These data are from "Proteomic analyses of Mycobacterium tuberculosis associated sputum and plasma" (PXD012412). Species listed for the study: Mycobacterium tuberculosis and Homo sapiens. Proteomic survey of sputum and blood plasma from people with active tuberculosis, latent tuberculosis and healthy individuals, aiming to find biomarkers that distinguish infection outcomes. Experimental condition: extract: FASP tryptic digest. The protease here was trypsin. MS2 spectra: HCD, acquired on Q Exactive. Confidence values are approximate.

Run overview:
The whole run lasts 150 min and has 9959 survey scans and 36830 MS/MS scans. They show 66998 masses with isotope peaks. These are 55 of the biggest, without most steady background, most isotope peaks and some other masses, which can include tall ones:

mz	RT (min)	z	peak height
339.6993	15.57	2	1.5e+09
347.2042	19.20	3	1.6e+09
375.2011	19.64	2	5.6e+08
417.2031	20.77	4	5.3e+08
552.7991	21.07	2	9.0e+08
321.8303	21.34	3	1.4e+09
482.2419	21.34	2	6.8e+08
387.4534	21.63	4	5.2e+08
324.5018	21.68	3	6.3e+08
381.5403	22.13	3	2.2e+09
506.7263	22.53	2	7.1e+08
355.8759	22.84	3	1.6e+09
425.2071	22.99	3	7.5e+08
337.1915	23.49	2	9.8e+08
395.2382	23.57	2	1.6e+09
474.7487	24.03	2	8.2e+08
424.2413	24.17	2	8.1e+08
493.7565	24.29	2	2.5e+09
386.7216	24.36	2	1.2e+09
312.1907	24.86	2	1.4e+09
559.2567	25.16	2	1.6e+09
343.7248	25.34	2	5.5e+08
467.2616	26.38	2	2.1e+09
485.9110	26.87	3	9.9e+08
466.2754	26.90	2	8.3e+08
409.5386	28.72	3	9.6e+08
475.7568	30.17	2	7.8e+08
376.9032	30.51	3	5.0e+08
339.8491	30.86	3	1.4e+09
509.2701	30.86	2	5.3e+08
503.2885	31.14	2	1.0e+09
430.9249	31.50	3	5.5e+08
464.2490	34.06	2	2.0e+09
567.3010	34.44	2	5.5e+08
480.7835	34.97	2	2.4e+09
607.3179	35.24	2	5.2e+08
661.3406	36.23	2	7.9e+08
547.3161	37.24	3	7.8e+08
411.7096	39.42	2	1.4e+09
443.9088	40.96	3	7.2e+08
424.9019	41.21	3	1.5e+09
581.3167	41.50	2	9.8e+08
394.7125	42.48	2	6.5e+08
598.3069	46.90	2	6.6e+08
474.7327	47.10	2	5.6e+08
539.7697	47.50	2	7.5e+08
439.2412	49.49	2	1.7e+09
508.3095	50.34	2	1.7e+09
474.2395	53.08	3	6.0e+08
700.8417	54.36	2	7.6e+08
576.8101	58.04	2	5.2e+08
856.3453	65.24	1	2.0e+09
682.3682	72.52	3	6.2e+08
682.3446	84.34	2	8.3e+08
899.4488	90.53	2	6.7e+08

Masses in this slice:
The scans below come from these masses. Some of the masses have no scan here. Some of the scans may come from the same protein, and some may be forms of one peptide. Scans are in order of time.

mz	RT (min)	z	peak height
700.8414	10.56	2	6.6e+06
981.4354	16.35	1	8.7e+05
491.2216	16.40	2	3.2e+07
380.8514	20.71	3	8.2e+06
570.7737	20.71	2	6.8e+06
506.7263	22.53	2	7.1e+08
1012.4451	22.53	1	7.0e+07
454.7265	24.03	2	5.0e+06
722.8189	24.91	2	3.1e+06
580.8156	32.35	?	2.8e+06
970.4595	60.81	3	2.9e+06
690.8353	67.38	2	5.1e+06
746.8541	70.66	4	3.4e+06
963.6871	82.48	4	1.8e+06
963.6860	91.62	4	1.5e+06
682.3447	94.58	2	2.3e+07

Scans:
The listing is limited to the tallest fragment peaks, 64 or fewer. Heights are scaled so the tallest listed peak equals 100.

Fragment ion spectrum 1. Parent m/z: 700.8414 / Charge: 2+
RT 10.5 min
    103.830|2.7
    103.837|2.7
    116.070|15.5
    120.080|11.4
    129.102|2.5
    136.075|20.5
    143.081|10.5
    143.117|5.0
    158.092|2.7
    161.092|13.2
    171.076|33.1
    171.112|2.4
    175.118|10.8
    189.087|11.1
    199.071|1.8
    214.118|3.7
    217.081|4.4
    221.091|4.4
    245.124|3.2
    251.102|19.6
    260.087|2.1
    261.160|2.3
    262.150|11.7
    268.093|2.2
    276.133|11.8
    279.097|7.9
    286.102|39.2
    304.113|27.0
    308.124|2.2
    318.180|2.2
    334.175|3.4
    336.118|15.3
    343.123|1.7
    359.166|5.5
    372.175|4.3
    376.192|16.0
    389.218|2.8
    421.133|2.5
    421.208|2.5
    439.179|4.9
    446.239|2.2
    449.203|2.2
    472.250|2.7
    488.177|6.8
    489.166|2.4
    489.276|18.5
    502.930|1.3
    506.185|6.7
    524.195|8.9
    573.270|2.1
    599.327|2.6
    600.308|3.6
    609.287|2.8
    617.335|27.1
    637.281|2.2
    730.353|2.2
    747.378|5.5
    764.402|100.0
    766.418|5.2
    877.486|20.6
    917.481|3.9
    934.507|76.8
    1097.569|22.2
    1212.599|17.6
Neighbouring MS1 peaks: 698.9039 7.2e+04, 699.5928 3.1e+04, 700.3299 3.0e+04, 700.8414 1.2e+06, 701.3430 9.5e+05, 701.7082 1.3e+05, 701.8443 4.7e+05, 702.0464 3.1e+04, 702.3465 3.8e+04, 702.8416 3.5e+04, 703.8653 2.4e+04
Candidate: STDYGIFQINSR
Assignment confidence: 0.99
Source protein: Lysozyme C (LYZ, P61626)
Interpreted peaks:
    103.830|2.7 [?]
    103.837|2.7 [?]
    116.070|15.5 [?]
    120.080|11.4 [Imm-F]
    129.102|2.5 [?]
    136.075|20.5 [Imm-Y]
    143.081|10.5 [?]
    143.117|5.0 [int. GI-CO]
    158.092|2.7 [y1-NH3]
    161.092|13.2 [a2]
    171.076|33.1 [b2-H2O]
    171.112|2.4 [int. GI]
    175.118|10.8 [y1]
    189.087|11.1 [b2]
    199.071|1.8 [int. TD-H2O]
    214.118|3.7 [?]
    217.081|4.4 [int. TD]
    221.091|4.4 [int. YG]
    245.124|3.2 [y2-NH3]
    251.102|19.6 [int. DY-CO]
    260.087|2.1 [?]
    261.160|2.3 [int. IF]
    262.150|11.7 [y2]
    268.093|2.2 [?]
    276.133|11.8 [int. FQ]
    279.097|7.9 [int. DY]
    286.102|39.2 [b3-H2O]
    304.113|27.0 [b3]
    308.124|2.2 [?]
    318.180|2.2 [int. GIF]
    334.175|3.4 [int. YGI]
    336.118|15.3 [int. DYG]
    343.123|1.7 [?]
    359.166|5.5 [y3-NH3]
    372.175|4.3 [?]
    376.192|16.0 [y3]
    389.218|2.8 [int. IFQ]
    421.133|2.5 [?]
    421.208|2.5 [?]
    439.179|4.9 [?]
    446.239|2.2 [int. GIFQ]
    449.203|2.2 [int. DYGI]
    472.250|2.7 [y4-NH3]
    488.177|6.8 [?]
    489.166|2.4 [?]
    489.276|18.5 [y4]
    502.930|1.3 [?]
    506.185|6.7 [b5-H2O]
    524.195|8.9 [b5]
    573.270|2.1 [?]
    599.327|2.6 [y5-H2O]
    600.308|3.6 [y5-NH3]
    609.287|2.8 [a6]
    617.335|27.1 [y5]
    637.281|2.2 [b6]
    730.353|2.2 [?]
    747.378|5.5 [y6-NH3]
    764.402|100.0 [y6]
    766.418|5.2 [?]
    877.486|20.6 [y7]
    917.481|3.9 [y8-NH3]
    934.507|76.8 [y8]
    1097.569|22.2 [y9]
    1212.599|17.6 [y10]

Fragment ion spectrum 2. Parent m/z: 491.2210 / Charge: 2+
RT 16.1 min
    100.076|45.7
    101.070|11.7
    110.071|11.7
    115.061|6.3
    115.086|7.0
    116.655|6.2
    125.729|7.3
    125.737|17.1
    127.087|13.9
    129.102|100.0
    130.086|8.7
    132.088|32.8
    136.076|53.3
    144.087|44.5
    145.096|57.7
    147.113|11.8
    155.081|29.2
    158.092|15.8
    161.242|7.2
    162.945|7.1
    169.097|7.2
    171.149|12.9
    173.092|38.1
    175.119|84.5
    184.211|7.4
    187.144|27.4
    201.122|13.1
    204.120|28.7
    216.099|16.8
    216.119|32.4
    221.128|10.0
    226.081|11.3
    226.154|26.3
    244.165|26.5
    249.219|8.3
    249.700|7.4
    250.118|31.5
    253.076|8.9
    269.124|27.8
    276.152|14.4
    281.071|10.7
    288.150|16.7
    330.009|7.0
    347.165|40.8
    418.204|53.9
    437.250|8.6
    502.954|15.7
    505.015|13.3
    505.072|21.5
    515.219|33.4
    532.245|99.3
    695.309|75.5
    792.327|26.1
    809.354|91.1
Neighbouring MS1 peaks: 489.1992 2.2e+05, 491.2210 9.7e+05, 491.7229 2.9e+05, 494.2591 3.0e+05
Candidate: ATNYNAGDR
Assignment confidence: 0.99
Source protein: Lysozyme C (LYZ, P61626)
Interpreted peaks:
    100.076|45.7 [?]
    101.070|11.7 [?]
    110.071|11.7 [?]
    115.061|6.3 [?]
    115.086|7.0 [?]
    116.655|6.2 [?]
    125.729|7.3 [?]
    125.737|17.1 [?]
    127.087|13.9 [?]
    129.102|100.0 [?]
    130.086|8.7 [?]
    132.088|32.8 [?]
    136.076|53.3 [Imm-Y]
    144.087|44.5 [?]
    145.096|57.7 [a2]
    147.113|11.8 [?]
    155.081|29.2 [b2-H2O]
    158.092|15.8 [y1-NH3]
    161.242|7.2 [?]
    162.945|7.1 [?]
    169.097|7.2 [?]
    171.149|12.9 [?]
    173.092|38.1 [b2]
    175.119|84.5 [y1]
    184.211|7.4 [?]
    187.144|27.4 [?]
    201.122|13.1 [?]
    204.120|28.7 [?]
    216.099|16.8 [int. TN]
    216.119|32.4 [?]
    221.128|10.0 [?]
    226.081|11.3 [?]
    226.154|26.3 [?]
    244.165|26.5 [?]
    249.219|8.3 [?]
    249.700|7.4 [?]
    250.118|31.5 [?]
    253.076|8.9 [?]
    269.124|27.8 [b3-H2O]
    276.152|14.4 [?]
    281.071|10.7 [?]
    288.150|16.7 [?]
    330.009|7.0 [?]
    347.165|40.8 [y3]
    418.204|53.9 [y4]
    437.250|8.6 [?]
    502.954|15.7 [?]
    505.015|13.3 [?]
    505.072|21.5 [?]
    515.219|33.4 [y5-NH3]
    532.245|99.3 [y5]
    695.309|75.5 [y6]
    792.327|26.1 [y7-NH3]
    809.354|91.1 [y7]

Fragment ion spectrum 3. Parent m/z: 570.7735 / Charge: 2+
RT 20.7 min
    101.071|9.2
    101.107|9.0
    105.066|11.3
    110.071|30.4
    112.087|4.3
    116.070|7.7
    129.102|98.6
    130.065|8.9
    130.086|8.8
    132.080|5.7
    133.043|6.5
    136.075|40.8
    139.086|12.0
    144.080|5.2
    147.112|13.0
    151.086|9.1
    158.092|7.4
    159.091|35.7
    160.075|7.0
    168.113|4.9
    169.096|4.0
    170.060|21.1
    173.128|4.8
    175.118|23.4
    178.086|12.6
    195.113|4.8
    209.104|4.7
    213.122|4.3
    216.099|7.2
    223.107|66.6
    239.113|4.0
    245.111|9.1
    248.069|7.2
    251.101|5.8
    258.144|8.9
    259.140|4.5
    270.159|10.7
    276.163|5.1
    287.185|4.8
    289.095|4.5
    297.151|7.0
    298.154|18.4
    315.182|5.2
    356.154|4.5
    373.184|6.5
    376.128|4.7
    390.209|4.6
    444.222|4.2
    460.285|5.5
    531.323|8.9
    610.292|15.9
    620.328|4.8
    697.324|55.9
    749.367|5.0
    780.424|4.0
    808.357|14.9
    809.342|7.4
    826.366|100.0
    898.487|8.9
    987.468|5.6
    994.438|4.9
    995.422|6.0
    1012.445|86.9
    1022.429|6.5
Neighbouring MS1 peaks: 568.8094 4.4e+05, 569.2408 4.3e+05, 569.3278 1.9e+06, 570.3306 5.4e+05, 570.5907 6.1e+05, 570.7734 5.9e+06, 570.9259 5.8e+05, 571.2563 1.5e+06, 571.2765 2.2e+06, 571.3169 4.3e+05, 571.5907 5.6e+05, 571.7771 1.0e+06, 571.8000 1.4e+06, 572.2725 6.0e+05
Candidate: KWESGYNTR
Assignment confidence: 0.99
Source protein: Lysozyme C (LYZ, P61626)
Interpreted peaks:
    101.071|9.2 [?]
    101.107|9.0 [a1]
    105.066|11.3 [?]
    110.071|30.4 [?]
    112.087|4.3 [Imm-R-NH3]
    116.070|7.7 [?]
    129.102|98.6 [?]
    130.065|8.9 [?]
    130.086|8.8 [?]
    132.080|5.7 [?]
    133.043|6.5 [?]
    136.075|40.8 [Imm-Y]
    139.086|12.0 [?]
    144.080|5.2 [?]
    147.112|13.0 [?]
    151.086|9.1 [?]
    158.092|7.4 [y1-NH3]
    159.091|35.7 [Imm-W]
    160.075|7.0 [?]
    168.113|4.9 [?]
    169.096|4.0 [?]
    170.060|21.1 [?]
    173.128|4.8 [?]
    175.118|23.4 [y1]
    178.086|12.6 [?]
    195.113|4.8 [?]
    209.104|4.7 [?]
    213.122|4.3 [?]
    216.099|7.2 [int. NT]
    223.107|66.6 [?]
    239.113|4.0 [?]
    245.111|9.1 [?]
    248.069|7.2 [?]
    251.101|5.8 [?]
    258.144|8.9 [?]
    259.140|4.5 [y2-NH3]
    270.159|10.7 [?]
    276.163|5.1 [y2]
    287.185|4.8 [a2]
    289.095|4.5 [?]
    297.151|7.0 [?]
    298.154|18.4 [b2-NH3]
    315.182|5.2 [b2]
    356.154|4.5 [?]
    373.184|6.5 [y3-NH3]
    376.128|4.7 [?]
    390.209|4.6 [y3]
    444.222|4.2 [b3]
    460.285|5.5 [?]
    531.323|8.9 [?]
    610.292|15.9 [y5]
    620.328|4.8 [?]
    697.324|55.9 [y6]
    749.367|5.0 [?]
    780.424|4.0 [?]
    808.357|14.9 [y7-H2O]
    809.342|7.4 [y7-NH3]
    826.366|100.0 [y7]
    898.487|8.9 [?]
    987.468|5.6 [?]
    994.438|4.9 [y8-H2O]
    995.422|6.0 [y8-NH3]
    1012.445|86.9 [y8]
    1022.429|6.5 [?]

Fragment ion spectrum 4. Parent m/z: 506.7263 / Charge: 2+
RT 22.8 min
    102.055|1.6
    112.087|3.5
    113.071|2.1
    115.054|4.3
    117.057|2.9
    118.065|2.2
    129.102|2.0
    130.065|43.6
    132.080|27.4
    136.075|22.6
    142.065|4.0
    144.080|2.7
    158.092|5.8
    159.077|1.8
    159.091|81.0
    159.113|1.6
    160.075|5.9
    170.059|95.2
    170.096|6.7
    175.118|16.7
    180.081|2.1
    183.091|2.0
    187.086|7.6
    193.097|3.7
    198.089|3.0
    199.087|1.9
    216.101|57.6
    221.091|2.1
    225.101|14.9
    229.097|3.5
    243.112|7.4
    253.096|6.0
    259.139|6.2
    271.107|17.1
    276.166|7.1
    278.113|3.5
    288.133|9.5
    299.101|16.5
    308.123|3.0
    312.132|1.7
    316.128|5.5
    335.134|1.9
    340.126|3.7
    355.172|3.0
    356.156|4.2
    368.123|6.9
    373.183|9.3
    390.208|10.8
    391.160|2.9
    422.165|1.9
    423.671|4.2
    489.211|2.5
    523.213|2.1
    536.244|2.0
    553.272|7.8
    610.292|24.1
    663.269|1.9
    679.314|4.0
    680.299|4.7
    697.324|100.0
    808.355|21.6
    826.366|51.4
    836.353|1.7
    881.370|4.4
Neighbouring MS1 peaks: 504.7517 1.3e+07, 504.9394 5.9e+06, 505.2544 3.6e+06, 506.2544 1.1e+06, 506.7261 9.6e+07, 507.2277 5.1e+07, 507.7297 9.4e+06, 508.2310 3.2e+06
Relative to scan 3, the neutral mass is about 128.09 Da lighter. Shared peaks include scan 3's y1, y2, y3, y5, y6 and y7. Shifted by that mass: that scan's b3 to 316.13 (b2 here).
Candidate: WESGYNTR
Assignment confidence: 0.99
Source protein: Lysozyme C (LYZ, P61626)
Interpreted peaks:
    102.055|1.6 [Imm-E]
    112.087|3.5 [Imm-R-NH3]
    113.071|2.1 [?]
    115.054|4.3 [?]
    117.057|2.9 [?]
    118.065|2.2 [?]
    129.102|2.0 [?]
    130.065|43.6 [?]
    132.080|27.4 [?]
    136.075|22.6 [Imm-Y]
    142.065|4.0 [?]
    144.080|2.7 [?]
    158.092|5.8 [y1-NH3]
    159.077|1.8 [?]
    159.091|81.0 [Imm-W]
    159.113|1.6 [?]
    160.075|5.9 [?]
    170.059|95.2 [?]
    170.096|6.7 [?]
    175.118|16.7 [y1]
    180.081|2.1 [?]
    183.091|2.0 [?]
    187.086|7.6 [?]
    193.097|3.7 [int. GY-CO]
    198.089|3.0 [?]
    199.087|1.9 [?]
    216.101|57.6 [?]
    221.091|2.1 [int. GY]
    225.101|14.9 [?]
    229.097|3.5 [?]
    243.112|7.4 [?]
    253.096|6.0 [?]
    259.139|6.2 [y2-NH3]
    271.107|17.1 [?]
    276.166|7.1 [y2]
    278.113|3.5 [int. YN]
    288.133|9.5 [a2]
    299.101|16.5 [?]
    308.123|3.0 [int. SGY]
    312.132|1.7 [?]
    316.128|5.5 [b2]
    335.134|1.9 [int. GYN]
    340.126|3.7 [?]
    355.172|3.0 [?]
    356.156|4.2 [?]
    368.123|6.9 [?]
    373.183|9.3 [y3-NH3]
    390.208|10.8 [y3]
    391.160|2.9 [?]
    422.165|1.9 [int. SGYN]
    423.671|4.2 [?]
    489.211|2.5 [?]
    523.213|2.1 [?]
    536.244|2.0 [y4-NH3]
    553.272|7.8 [y4]
    610.292|24.1 [y5]
    663.269|1.9 [?]
    679.314|4.0 [y6-H2O]
    680.299|4.7 [y6-NH3]
    697.324|100.0 [y6]
    808.355|21.6 [y7-H2O]
    826.366|51.4 [y7]
    836.353|1.7 [?]
    881.370|4.4 [?]

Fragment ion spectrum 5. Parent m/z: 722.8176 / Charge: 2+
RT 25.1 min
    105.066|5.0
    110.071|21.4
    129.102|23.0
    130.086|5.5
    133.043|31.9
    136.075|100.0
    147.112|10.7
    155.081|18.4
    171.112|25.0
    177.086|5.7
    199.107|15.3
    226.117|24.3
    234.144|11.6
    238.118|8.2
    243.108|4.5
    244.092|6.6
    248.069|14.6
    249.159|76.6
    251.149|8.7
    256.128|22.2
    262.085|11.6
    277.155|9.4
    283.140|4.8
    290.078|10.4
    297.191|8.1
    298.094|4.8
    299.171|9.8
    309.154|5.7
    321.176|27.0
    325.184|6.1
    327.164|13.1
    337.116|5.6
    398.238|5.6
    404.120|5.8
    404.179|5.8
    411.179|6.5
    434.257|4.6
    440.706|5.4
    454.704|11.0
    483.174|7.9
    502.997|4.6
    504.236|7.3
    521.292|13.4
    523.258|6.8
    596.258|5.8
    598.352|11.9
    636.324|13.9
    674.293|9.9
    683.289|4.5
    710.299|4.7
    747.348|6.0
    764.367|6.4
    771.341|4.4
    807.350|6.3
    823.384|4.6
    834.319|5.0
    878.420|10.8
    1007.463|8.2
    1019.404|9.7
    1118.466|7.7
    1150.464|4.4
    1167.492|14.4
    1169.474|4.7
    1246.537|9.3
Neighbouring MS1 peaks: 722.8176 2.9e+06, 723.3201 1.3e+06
Candidate: TPGAVNAC[Carbamidomethyl]HLSC[Carbamidomethyl]SA
Assignment confidence: 0.98
Source protein: Lysozyme C (LYZ, P61626)
Interpreted peaks:
    105.066|5.0 [?]
    110.071|21.4 [Imm-H]
    129.102|23.0 [?]
    130.086|5.5 [?]
    133.043|31.9 [Imm-C(cam)]
    136.075|100.0 [?]
    147.112|10.7 [?]
    155.081|18.4 [?]
    171.112|25.0 [a2]
    177.086|5.7 [y2]
    199.107|15.3 [b2]
    226.117|24.3 [int. PGA]
    234.144|11.6 [?]
    238.118|8.2 [b3-H2O]
    243.108|4.5 [?]
    244.092|6.6 [?]
    248.069|14.6 [?]
    249.159|76.6 [?]
    251.149|8.7 [?]
    256.128|22.2 [b3]
    262.085|11.6 [?]
    277.155|9.4 [?]
    283.140|4.8 [?]
    290.078|10.4 [?]
    297.191|8.1 [?]
    298.094|4.8 [?]
    299.171|9.8 [a4]
    309.154|5.7 [b4-H2O]
    321.176|27.0 [?]
    325.184|6.1 [int. PGAV]
    327.164|13.1 [b4]
    337.116|5.6 [y3]
    398.238|5.6 [?]
    404.120|5.8 [?]
    404.179|5.8 [?]
    411.179|6.5 [int. C[Carbamidomethyl]HL]
    434.257|4.6 [?]
    440.706|5.4 [?]
    454.704|11.0 [b9^2]
    483.174|7.9 [int. NAC[Carbamidomethyl]H]
    502.997|4.6 [?]
    504.236|7.3 [?]
    521.292|13.4 [?]
    523.258|6.8 [?]
    596.258|5.8 [?]
    598.352|11.9 [?]
    636.324|13.9 [?]
    674.293|9.9 [y6]
    683.289|4.5 [?]
    710.299|4.7 [?]
    747.348|6.0 [?]
    764.367|6.4 [?]
    771.341|4.4 [b8]
    807.350|6.3 [?]
    823.384|4.6 [?]
    834.319|5.0 [y7]
    878.420|10.8 [?]
    1007.463|8.2 [?]
    1019.404|9.7 [y9]
    1118.466|7.7 [y10]
    1150.464|4.4 [?]
    1167.492|14.4 [?]
    1169.474|4.7 [?]
    1246.537|9.3 [?]
Another precursor seems to contribute: YIC[Carbamidomethyl]ENQDSISSK [z=2] - 147.11: y1, 234.14: y2, 277.16: b2, 321.18: y3, 434.26: y4, 521.29: y5, 878.42: y8, 1007.46: y9, 1167.49: y10

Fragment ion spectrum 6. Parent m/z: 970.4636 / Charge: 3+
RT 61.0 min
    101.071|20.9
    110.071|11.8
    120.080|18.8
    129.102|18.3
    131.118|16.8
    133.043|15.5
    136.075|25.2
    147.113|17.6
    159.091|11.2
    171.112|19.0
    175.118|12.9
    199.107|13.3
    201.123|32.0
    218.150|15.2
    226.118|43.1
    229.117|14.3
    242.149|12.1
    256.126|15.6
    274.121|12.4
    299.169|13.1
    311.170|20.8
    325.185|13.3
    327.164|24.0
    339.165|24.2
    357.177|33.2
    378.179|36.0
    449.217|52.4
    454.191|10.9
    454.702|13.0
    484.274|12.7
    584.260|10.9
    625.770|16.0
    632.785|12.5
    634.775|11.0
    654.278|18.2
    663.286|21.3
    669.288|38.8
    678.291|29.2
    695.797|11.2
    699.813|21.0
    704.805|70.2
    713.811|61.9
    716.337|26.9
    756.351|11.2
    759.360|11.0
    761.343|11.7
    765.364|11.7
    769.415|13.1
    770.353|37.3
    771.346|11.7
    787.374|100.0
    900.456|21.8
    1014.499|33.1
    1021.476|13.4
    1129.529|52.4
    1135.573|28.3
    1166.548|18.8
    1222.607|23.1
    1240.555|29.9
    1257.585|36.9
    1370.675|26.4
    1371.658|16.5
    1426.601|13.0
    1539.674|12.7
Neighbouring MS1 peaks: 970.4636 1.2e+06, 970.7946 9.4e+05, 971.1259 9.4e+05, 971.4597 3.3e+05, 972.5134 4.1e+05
Against scan 5, this peptide measures about 1464.75 Da heavier. The peaks in common include that scan's b2, b3, b4, b8 and b9^2.
Candidate: TPGAVNAC[Carbamidomethyl]HLSC[Carbamidomethyl]SALLQDNIAD[Dehydrated]AVAC[Carbamidomethyl]AK
Assignment confidence: 0.85
Not ruled out: something unlisted (0.15)
Source protein: Lysozyme C (LYZ, P61626)
Interpreted peaks:
    101.071|20.9 [Imm-Q]
    110.071|11.8 [Imm-H]
    120.080|18.8 [?]
    129.102|18.3 [y1-H2O]
    131.118|16.8 [?]
    133.043|15.5 [Imm-C(cam)]
    136.075|25.2 [?]
    147.113|17.6 [y1]
    159.091|11.2 [?]
    171.112|19.0 [a2]
    175.118|12.9 [?]
    199.107|13.3 [b2]
    201.123|32.0 [y2-NH3]
    218.150|15.2 [y2]
    226.118|43.1 [int. PGA]
    229.117|14.3 [?]
    242.149|12.1 [int. LQ]
    256.126|15.6 [b3]
    274.121|12.4 [?]
    299.169|13.1 [a4]
    311.170|20.8 [?]
    325.185|13.3 [int. PGAV]
    327.164|24.0 [b4]
    339.165|24.2 [int. AD[Dehydrated]AV]
    357.177|33.2 [int. LQD]
    378.179|36.0 [y3]
    449.217|52.4 [y4]
    454.191|10.9 [?]
    454.702|13.0 [b9^2]
    484.274|12.7 [?]
    584.260|10.9 [?]
    625.770|16.0 [b12-H2O^2]
    632.785|12.5 [?]
    634.775|11.0 [b12^2]
    654.278|18.2 [?]
    663.286|21.3 [?]
    669.288|38.8 [b13-H2O^2]
    678.291|29.2 [b13^2]
    695.797|11.2 [?]
    699.813|21.0 [?]
    704.805|70.2 [b14-H2O^2]
    713.811|61.9 [b14^2]
    716.337|26.9 [y7]
    756.351|11.2 [?]
    759.360|11.0 [?]
    761.343|11.7 [b15-H2O^2]
    765.364|11.7 [?]
    769.415|13.1 [?]
    770.353|37.3 [b15^2]
    771.346|11.7 [b8]
    787.374|100.0 [y8]
    900.456|21.8 [y9]
    1014.499|33.1 [y10]
    1021.476|13.4 [b10]
    1129.529|52.4 [y11]
    1135.573|28.3 [?]
    1166.548|18.8 [?]
    1222.607|23.1 [?]
    1240.555|29.9 [y12-NH3]
    1257.585|36.9 [y12]
    1370.675|26.4 [y13]
    1371.658|16.5 [?]
    1426.601|13.0 [b14]
    1539.674|12.7 [?]

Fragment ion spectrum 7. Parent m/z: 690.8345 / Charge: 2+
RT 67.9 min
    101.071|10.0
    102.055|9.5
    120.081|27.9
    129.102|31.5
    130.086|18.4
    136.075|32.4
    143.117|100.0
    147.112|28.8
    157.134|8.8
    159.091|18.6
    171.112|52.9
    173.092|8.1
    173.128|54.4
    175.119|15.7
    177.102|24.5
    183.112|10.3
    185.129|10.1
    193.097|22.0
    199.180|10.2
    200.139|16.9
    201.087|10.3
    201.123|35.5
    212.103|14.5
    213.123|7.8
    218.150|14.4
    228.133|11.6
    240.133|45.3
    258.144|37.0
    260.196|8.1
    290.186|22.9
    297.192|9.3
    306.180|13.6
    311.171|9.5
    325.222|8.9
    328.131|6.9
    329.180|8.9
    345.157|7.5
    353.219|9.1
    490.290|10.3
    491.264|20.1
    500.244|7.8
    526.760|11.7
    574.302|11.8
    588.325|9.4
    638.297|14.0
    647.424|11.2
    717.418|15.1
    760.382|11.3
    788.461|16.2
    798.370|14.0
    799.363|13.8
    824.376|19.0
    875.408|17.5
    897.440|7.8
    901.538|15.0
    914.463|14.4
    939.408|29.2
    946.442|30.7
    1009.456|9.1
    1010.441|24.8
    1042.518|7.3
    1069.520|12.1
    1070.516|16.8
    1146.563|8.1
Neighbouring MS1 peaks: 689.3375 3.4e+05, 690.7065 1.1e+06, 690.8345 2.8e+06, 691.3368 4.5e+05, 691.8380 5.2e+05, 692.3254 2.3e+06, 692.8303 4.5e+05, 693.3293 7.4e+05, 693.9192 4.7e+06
Candidate: GISLAN[Deamidated]WM[Oxidation]C[Carbamidomethyl]LAK
Assignment confidence: 0.99
Source protein: Lysozyme C (LYZ, P61626)
Interpreted peaks:
    101.071|10.0 [?]
    102.055|9.5 [?]
    120.081|27.9 [?]
    129.102|31.5 [y1-H2O]
    130.086|18.4 [y1-NH3]
    136.075|32.4 [?]
    143.117|100.0 [a2]
    147.112|28.8 [y1]
    157.134|8.8 [?]
    159.091|18.6 [Imm-W]
    171.112|52.9 [b2]
    173.092|8.1 [?]
    173.128|54.4 [?]
    175.119|15.7 [?]
    177.102|24.5 [?]
    183.112|10.3 [?]
    185.129|10.1 [?]
    193.097|22.0 [?]
    199.180|10.2 [?]
    200.139|16.9 [y2-H2O]
    201.087|10.3 [?]
    201.123|35.5 [y2-NH3]
    212.103|14.5 [?]
    213.123|7.8 [?]
    218.150|14.4 [y2]
    228.133|11.6 [?]
    240.133|45.3 [b3-H2O]
    258.144|37.0 [b3]
    260.196|8.1 [?]
    290.186|22.9 [?]
    297.192|9.3 [?]
    306.180|13.6 [?]
    311.171|9.5 [?]
    325.222|8.9 [?]
    328.131|6.9 [?]
    329.180|8.9 [?]
    345.157|7.5 [int. C[Carbamidomethyl]LA]
    353.219|9.1 [b4-H2O]
    490.290|10.3 [?]
    491.264|20.1 [y4]
    500.244|7.8 [?]
    526.760|11.7 [?]
    574.302|11.8 [y5-CH4SO]
    588.325|9.4 [?]
    638.297|14.0 [y5]
    647.424|11.2 [?]
    717.418|15.1 [?]
    760.382|11.3 [y6-CH4SO]
    788.461|16.2 [?]
    798.370|14.0 [?]
    799.363|13.8 [?]
    824.376|19.0 [y6]
    875.408|17.5 [y7-CH4SO]
    897.440|7.8 [?]
    901.538|15.0 [?]
    914.463|14.4 [?]
    939.408|29.2 [y7]
    946.442|30.7 [y8-CH4SO]
    1009.456|9.1 [?]
    1010.441|24.8 [y8]
    1042.518|7.3 [?]
    1069.520|12.1 [?]
    1070.516|16.8 [?]
    1146.563|8.1 [y10-CH4SO]

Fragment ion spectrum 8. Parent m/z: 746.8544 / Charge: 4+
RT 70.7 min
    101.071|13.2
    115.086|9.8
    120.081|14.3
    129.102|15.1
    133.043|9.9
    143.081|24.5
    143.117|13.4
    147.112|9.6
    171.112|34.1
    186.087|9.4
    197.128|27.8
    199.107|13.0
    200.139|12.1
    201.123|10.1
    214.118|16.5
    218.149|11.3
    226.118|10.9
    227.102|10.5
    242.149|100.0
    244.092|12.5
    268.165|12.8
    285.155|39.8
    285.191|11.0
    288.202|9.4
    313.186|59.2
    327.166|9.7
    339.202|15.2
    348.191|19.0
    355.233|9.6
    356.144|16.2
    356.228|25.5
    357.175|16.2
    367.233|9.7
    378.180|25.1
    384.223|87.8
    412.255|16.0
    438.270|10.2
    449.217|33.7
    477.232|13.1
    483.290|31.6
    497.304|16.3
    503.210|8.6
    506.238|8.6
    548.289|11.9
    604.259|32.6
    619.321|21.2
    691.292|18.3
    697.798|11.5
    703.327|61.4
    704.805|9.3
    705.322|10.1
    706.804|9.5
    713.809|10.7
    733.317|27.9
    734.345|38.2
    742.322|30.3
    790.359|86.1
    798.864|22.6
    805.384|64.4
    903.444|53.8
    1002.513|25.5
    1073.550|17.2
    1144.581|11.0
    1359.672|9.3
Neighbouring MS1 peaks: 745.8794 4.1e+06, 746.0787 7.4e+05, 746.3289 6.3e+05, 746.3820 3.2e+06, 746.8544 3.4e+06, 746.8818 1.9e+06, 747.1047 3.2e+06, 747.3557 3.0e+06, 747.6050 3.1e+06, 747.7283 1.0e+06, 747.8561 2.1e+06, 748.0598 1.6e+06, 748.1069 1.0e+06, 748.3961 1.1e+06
Candidate: TPGAVNAC[Carbamidomethyl]H[Carbamidomethyl]LSC[Carbamidomethyl]SALLQDNIADAVAC[Carbamidomethyl]AK
Assignment confidence: 0.35
Not ruled out: something unlisted (0.65)
Source protein: Lysozyme C (LYZ, P61626), if the peptide is right
Interpreted peaks:
    101.071|13.2 [Imm-Q]
    115.086|9.8 [?]
    120.081|14.3 [?]
    129.102|15.1 [y1-H2O]
    133.043|9.9 [Imm-C(cam)]
    143.081|24.5 [?]
    143.117|13.4 [?]
    147.112|9.6 [y1]
    171.112|34.1 [a2]
    186.087|9.4 [?]
    197.128|27.8 [?]
    199.107|13.0 [b2]
    200.139|12.1 [y2-H2O]
    201.123|10.1 [y2-NH3]
    214.118|16.5 [?]
    218.149|11.3 [y2]
    226.118|10.9 [int. PGA]
    227.102|10.5 [?]
    242.149|100.0 [int. AVA]
    244.092|12.5 [?]
    268.165|12.8 [?]
    285.155|39.8 [int. AVN]
    285.191|11.0 [?]
    288.202|9.4 [?]
    313.186|59.2 [?]
    327.166|9.7 [b4]
    339.202|15.2 [?]
    348.191|19.0 [?]
    355.233|9.6 [int. LLQ]
    356.144|16.2 [?]
    356.228|25.5 [?]
    357.175|16.2 [int. LQD]
    367.233|9.7 [?]
    378.180|25.1 [y3]
    384.223|87.8 [?]
    412.255|16.0 [?]
    438.270|10.2 [?]
    449.217|33.7 [y4]
    477.232|13.1 [?]
    483.290|31.6 [?]
    497.304|16.3 [?]
    503.210|8.6 [?]
    506.238|8.6 [?]
    548.289|11.9 [y5]
    604.259|32.6 [?]
    619.321|21.2 [y6]
    691.292|18.3 [?]
    697.798|11.5 [b13-H2O^2]
    703.327|61.4 [?]
    704.805|9.3 [?]
    705.322|10.1 [?]
    706.804|9.5 [b13^2]
    713.809|10.7 [?]
    733.317|27.9 [b14-H2O^2]
    734.345|38.2 [y7]
    742.322|30.3 [b14^2]
    790.359|86.1 [?]
    798.864|22.6 [b15^2]
    805.384|64.4 [y8]
    903.444|53.8 [?]
    1002.513|25.5 [?]
    1073.550|17.2 [?]
    1144.581|11.0 [?]
    1359.672|9.3 [?]

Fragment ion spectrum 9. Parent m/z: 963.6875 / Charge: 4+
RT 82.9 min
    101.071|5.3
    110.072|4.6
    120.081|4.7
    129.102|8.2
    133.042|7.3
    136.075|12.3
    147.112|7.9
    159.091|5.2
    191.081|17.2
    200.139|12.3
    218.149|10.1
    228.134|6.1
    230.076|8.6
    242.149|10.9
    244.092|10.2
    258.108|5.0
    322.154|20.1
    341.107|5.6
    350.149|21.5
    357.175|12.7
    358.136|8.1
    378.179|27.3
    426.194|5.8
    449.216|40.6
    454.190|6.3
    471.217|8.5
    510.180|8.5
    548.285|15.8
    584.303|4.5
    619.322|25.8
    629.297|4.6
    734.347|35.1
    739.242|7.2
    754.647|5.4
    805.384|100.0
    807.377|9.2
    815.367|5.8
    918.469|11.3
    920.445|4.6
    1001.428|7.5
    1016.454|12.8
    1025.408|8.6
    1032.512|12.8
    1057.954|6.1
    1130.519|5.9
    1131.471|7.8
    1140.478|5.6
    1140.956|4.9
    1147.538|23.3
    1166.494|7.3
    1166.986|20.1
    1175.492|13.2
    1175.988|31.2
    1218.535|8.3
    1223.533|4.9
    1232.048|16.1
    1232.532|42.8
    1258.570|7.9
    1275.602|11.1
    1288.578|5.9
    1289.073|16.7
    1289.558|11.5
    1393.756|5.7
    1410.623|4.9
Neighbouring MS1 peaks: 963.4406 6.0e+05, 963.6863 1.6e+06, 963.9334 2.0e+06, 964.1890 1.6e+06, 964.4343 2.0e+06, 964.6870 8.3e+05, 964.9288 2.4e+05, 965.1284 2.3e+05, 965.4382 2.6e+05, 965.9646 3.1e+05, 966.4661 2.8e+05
Candidate: YWC[Carbamidomethyl]NDGKTPGAVNAC[Carbamidomethyl]HLSC[Carbamidomethyl]SALLQDNIADAVAC[Carbamidomethyl]AK via the M+1 peak
Assignment confidence: 0.85
Not ruled out: something unlisted (0.15)
Source protein: Lysozyme C (LYZ, P61626)
Interpreted peaks:
    101.071|5.3 [Imm-Q]
    110.072|4.6 [Imm-H]
    120.081|4.7 [?]
    129.102|8.2 [y1-H2O]
    133.042|7.3 [Imm-C(cam)]
    136.075|12.3 [Imm-Y]
    147.112|7.9 [y1]
    159.091|5.2 [Imm-W]
    191.081|17.2 [?]
    200.139|12.3 [y2-H2O]
    218.149|10.1 [y2]
    228.134|6.1 [int. NI]
    230.076|8.6 [int. ND]
    242.149|10.9 [int. LQ]
    244.092|10.2 [int. QD]
    258.108|5.0 [int. ADA]
    322.154|20.1 [a2]
    341.107|5.6 [?]
    350.149|21.5 [b2]
    357.175|12.7 [int. LQD]
    358.136|8.1 [int. QDN]
    378.179|27.3 [y3]
    426.194|5.8 [?]
    449.216|40.6 [y4]
    454.190|6.3 [?]
    471.217|8.5 [int. LQDN]
    510.180|8.5 [b3]
    548.285|15.8 [y5]
    584.303|4.5 [?]
    619.322|25.8 [y6]
    629.297|4.6 [y12-H2O^2]
    734.347|35.1 [y7]
    739.242|7.2 [b5]
    754.647|5.4 [?]
    805.384|100.0 [y8]
    807.377|9.2 [?]
    815.367|5.8 [?]
    918.469|11.3 [y9]
    920.445|4.6 [?]
    1001.428|7.5 [?]
    1016.454|12.8 [?]
    1025.408|8.6 [b8]
    1032.512|12.8 [y10]
    1057.954|6.1 [?]
    1130.519|5.9 [y11-NH3]
    1131.471|7.8 [?]
    1140.478|5.6 [?]
    1140.956|4.9 [?]
    1147.538|23.3 [y11]
    1166.494|7.3 [b21-H2O^2]
    1166.986|20.1 [b21-NH3^2]
    1175.492|13.2 [b21^2]
    1175.988|31.2 [b21^2+i]
    1218.535|8.3 [?]
    1223.533|4.9 [?]
    1232.048|16.1 [?]
    1232.532|42.8 [?]
    1258.570|7.9 [y12-NH3]
    1275.602|11.1 [y12]
    1288.578|5.9 [b23^2]
    1289.073|16.7 [b23^2+i]
    1289.558|11.5 [?]
    1393.756|5.7 [?]
    1410.623|4.9 [?]

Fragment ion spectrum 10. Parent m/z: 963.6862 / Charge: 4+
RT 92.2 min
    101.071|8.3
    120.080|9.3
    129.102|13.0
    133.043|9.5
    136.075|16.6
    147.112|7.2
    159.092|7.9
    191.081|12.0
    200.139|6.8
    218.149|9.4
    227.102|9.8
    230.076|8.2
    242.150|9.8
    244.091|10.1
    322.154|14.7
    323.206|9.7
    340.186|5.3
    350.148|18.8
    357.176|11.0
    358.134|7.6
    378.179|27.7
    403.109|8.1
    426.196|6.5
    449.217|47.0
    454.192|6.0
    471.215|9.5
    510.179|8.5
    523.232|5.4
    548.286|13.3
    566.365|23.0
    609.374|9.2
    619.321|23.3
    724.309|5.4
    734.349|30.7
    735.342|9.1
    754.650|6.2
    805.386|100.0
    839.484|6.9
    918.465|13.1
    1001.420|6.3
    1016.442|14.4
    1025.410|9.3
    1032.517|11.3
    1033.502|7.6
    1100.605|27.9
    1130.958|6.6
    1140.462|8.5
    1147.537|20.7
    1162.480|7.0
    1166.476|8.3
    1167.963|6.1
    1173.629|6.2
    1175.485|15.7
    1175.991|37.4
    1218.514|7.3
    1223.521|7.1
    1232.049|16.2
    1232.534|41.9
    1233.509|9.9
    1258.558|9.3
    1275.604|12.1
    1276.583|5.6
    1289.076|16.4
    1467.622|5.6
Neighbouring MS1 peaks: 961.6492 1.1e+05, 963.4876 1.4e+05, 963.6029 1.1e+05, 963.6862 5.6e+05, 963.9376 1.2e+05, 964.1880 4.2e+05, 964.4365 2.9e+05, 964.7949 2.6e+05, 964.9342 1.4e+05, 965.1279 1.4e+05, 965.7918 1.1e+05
Against scan 6, the neutral mass is about 942.35 Da heavier. Shared peaks include scan 6's y1, y2, y3 and y4.
Candidate: YWC[Carbamidomethyl]NDGKTPGAVN[Deamidated]AC[Carbamidomethyl]HLSC[Carbamidomethyl]SALLQDNIADAVAC[Carbamidomethyl]AK
Assignment confidence: 0.50
Not ruled out: YWC[Carbamidomethyl]NDGKTPGAVNAC[Carbamidomethyl]HLSC[Carbamidomethyl]SALLQDNIADAVAC[Carbamidomethyl]AK via the M+1 peak (0.35)
Source protein: Lysozyme C (LYZ, P61626)
Interpreted peaks (top candidate):
    101.071|8.3 [Imm-Q]
    120.080|9.3 [?]
    129.102|13.0 [y1-H2O]
    133.043|9.5 [Imm-C(cam)]
    136.075|16.6 [Imm-Y]
    147.112|7.2 [y1]
    159.092|7.9 [Imm-W]
    191.081|12.0 [?]
    200.139|6.8 [y2-H2O]
    218.149|9.4 [y2]
    227.102|9.8 [?]
    230.076|8.2 [int. ND]
    242.150|9.8 [int. LQ]
    244.091|10.1 [int. QD]
    322.154|14.7 [a2]
    323.206|9.7 [?]
    340.186|5.3 [?]
    350.148|18.8 [b2]
    357.176|11.0 [int. LQD]
    358.134|7.6 [int. QDN]
    378.179|27.7 [y3]
    403.109|8.1 [?]
    426.196|6.5 [?]
    449.217|47.0 [y4]
    454.192|6.0 [?]
    471.215|9.5 [int. LQDN]
    510.179|8.5 [b3]
    523.232|5.4 [?]
    548.286|13.3 [y5]
    566.365|23.0 [?]
    609.374|9.2 [?]
    619.321|23.3 [y6]
    724.309|5.4 [?]
    734.349|30.7 [y7]
    735.342|9.1 [?]
    754.650|6.2 [?]
    805.386|100.0 [y8]
    839.484|6.9 [?]
    918.465|13.1 [y9]
    1001.420|6.3 [?]
    1016.442|14.4 [b27^3]
    1025.410|9.3 [b8]
    1032.517|11.3 [y10]
    1033.502|7.6 [?]
    1100.605|27.9 [?]
    1130.958|6.6 [?]
    1140.462|8.5 [b20^2]
    1147.537|20.7 [y11]
    1162.480|7.0 [?]
    1166.476|8.3 [?]
    1167.963|6.1 [?]
    1173.629|6.2 [?]
    1175.485|15.7 [?]
    1175.991|37.4 [b21^2]
    1218.514|7.3 [?]
    1223.521|7.1 [b22-H2O^2]
    1232.049|16.2 [?]
    1232.534|41.9 [b22^2]
    1233.509|9.9 [b11-NH3]
    1258.558|9.3 [y12-NH3]
    1275.604|12.1 [y12]
    1276.583|5.6 [?]
    1289.076|16.4 [b23^2]
    1467.622|5.6 [b26^2]

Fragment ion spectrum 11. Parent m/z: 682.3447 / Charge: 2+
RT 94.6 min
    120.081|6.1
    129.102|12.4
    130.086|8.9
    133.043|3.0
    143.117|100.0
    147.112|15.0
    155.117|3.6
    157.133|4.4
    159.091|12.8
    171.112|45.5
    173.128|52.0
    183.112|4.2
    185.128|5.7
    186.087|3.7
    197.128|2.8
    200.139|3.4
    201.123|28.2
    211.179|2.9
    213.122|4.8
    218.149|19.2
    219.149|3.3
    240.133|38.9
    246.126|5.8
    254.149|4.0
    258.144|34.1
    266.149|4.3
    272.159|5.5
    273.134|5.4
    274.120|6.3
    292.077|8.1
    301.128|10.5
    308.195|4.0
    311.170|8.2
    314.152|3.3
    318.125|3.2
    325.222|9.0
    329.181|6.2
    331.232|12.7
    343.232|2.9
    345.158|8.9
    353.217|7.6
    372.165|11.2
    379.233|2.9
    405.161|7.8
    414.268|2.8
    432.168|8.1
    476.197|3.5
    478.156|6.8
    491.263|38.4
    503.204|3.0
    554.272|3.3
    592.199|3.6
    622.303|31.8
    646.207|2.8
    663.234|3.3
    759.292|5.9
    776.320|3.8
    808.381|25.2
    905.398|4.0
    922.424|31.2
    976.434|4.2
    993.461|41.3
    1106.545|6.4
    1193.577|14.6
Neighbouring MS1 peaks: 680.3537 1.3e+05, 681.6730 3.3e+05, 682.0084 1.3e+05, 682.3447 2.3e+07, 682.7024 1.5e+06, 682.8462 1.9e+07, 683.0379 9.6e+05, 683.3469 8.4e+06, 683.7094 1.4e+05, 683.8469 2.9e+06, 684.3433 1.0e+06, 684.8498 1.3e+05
Compared with scan 7, the neutral mass is about 16.98 Da lighter. Recurring here: scan 7's b2, b3, y1, y2 and y4. Shifted by that mass: that scan's y7 to 922.42, y8 to 993.46.
Candidate: GISLANWMC[Carbamidomethyl]LAK
Assignment confidence: 0.99
Source protein: Lysozyme C (LYZ, P61626)
Interpreted peaks:
    120.081|6.1 [?]
    129.102|12.4 [y1-H2O]
    130.086|8.9 [y1-NH3]
    133.043|3.0 [Imm-C(cam)]
    143.117|100.0 [a2]
    147.112|15.0 [y1]
    155.117|3.6 [?]
    157.133|4.4 [int. LA-CO]
    159.091|12.8 [Imm-W]
    171.112|45.5 [b2]
    173.128|52.0 [?]
    183.112|4.2 [?]
    185.128|5.7 [int. LA]
    186.087|3.7 [int. AN]
    197.128|2.8 [?]
    200.139|3.4 [y2-H2O]
    201.123|28.2 [y2-NH3]
    211.179|2.9 [?]
    213.122|4.8 [?]
    218.149|19.2 [y2]
    219.149|3.3 [?]
    240.133|38.9 [b3-H2O]
    246.126|5.8 [int. C[Carbamidomethyl]L-CO]
    254.149|4.0 [int. SLA-H2O]
    258.144|34.1 [b3]
    266.149|4.3 [?]
    272.159|5.5 [int. SLA]
    273.134|5.4 [int. NW-CO]
    274.120|6.3 [int. C[Carbamidomethyl]L]
    292.077|8.1 [int. MC[Carbamidomethyl]]
    301.128|10.5 [int. NW]
    308.195|4.0 [?]
    311.170|8.2 [?]
    314.152|3.3 [?]
    318.125|3.2 [int. WM]
    325.222|9.0 [?]
    329.181|6.2 [?]
    331.232|12.7 [y3]
    343.232|2.9 [?]
    345.158|8.9 [int. C[Carbamidomethyl]LA]
    353.217|7.6 [b4-H2O]
    372.165|11.2 [int. ANW]
    379.233|2.9 [?]
    405.161|7.8 [int. MC[Carbamidomethyl]L]
    414.268|2.8 [?]
    432.168|8.1 [int. NWM]
    476.197|3.5 [int. MC[Carbamidomethyl]LA]
    478.156|6.8 [int. WMC[Carbamidomethyl]]
    491.263|38.4 [y4]
    503.204|3.0 [int. ANWM]
    554.272|3.3 [?]
    592.199|3.6 [int. NWMC[Carbamidomethyl]]
    622.303|31.8 [y5]
    646.207|2.8 [?]
    663.234|3.3 [?]
    759.292|5.9 [?]
    776.320|3.8 [?]
    808.381|25.2 [y6]
    905.398|4.0 [y7-NH3]
    922.424|31.2 [y7]
    976.434|4.2 [y8-NH3]
    993.461|41.3 [y8]
    1106.545|6.4 [y9]
    1193.577|14.6 [y10]

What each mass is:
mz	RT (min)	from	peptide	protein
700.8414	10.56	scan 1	STDYGIFQINSR	LYZ
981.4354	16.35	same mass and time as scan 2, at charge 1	ATNYNAGDR	LYZ
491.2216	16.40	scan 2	ATNYNAGDR	LYZ
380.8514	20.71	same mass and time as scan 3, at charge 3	KWESGYNTR	LYZ
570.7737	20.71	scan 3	KWESGYNTR	LYZ
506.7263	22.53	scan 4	WESGYNTR	LYZ
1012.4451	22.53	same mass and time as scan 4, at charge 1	WESGYNTR	LYZ
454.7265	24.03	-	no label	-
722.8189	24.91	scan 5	TPGAVNAC[Carbamidomethyl]HLSC[Carbamidomethyl]SA	LYZ
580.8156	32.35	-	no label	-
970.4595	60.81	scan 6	TPGAVNAC[Carbamidomethyl]HLSC[Carbamidomethyl]SALLQDNIAD[Dehydrated]AVAC[Carbamidomethyl]AK	LYZ
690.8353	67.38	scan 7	GISLAN[Deamidated]WM[Oxidation]C[Carbamidomethyl]LAK	LYZ
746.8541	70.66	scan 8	TPGAVNAC[Carbamidomethyl]H[Carbamidomethyl]LSC[Carbamidomethyl]SALLQDNIADAVAC[Carbamidomethyl]AK (only a guess)	LYZ, if the peptide is right
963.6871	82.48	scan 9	YWC[Carbamidomethyl]NDGKTPGAVNAC[Carbamidomethyl]HLSC[Carbamidomethyl]SALLQDNIADAVAC[Carbamidomethyl]AK via the M+1 peak	LYZ
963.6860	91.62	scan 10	YWC[Carbamidomethyl]NDGKTPGAVN[Deamidated]AC[Carbamidomethyl]HLSC[Carbamidomethyl]SALLQDNIADAVAC[Carbamidomethyl]AK (modification uncertain)	LYZ
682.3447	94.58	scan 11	GISLANWMC[Carbamidomethyl]LAK	LYZ

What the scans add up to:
- Scans 1, 2, 3, 4, 5, 6, 7, 9, 10 and 11: 8 peptides of Lysozyme C (LYZ, P61626). These scans cover residues 40-115 of its 148 residues. Scan 8 may belong here too.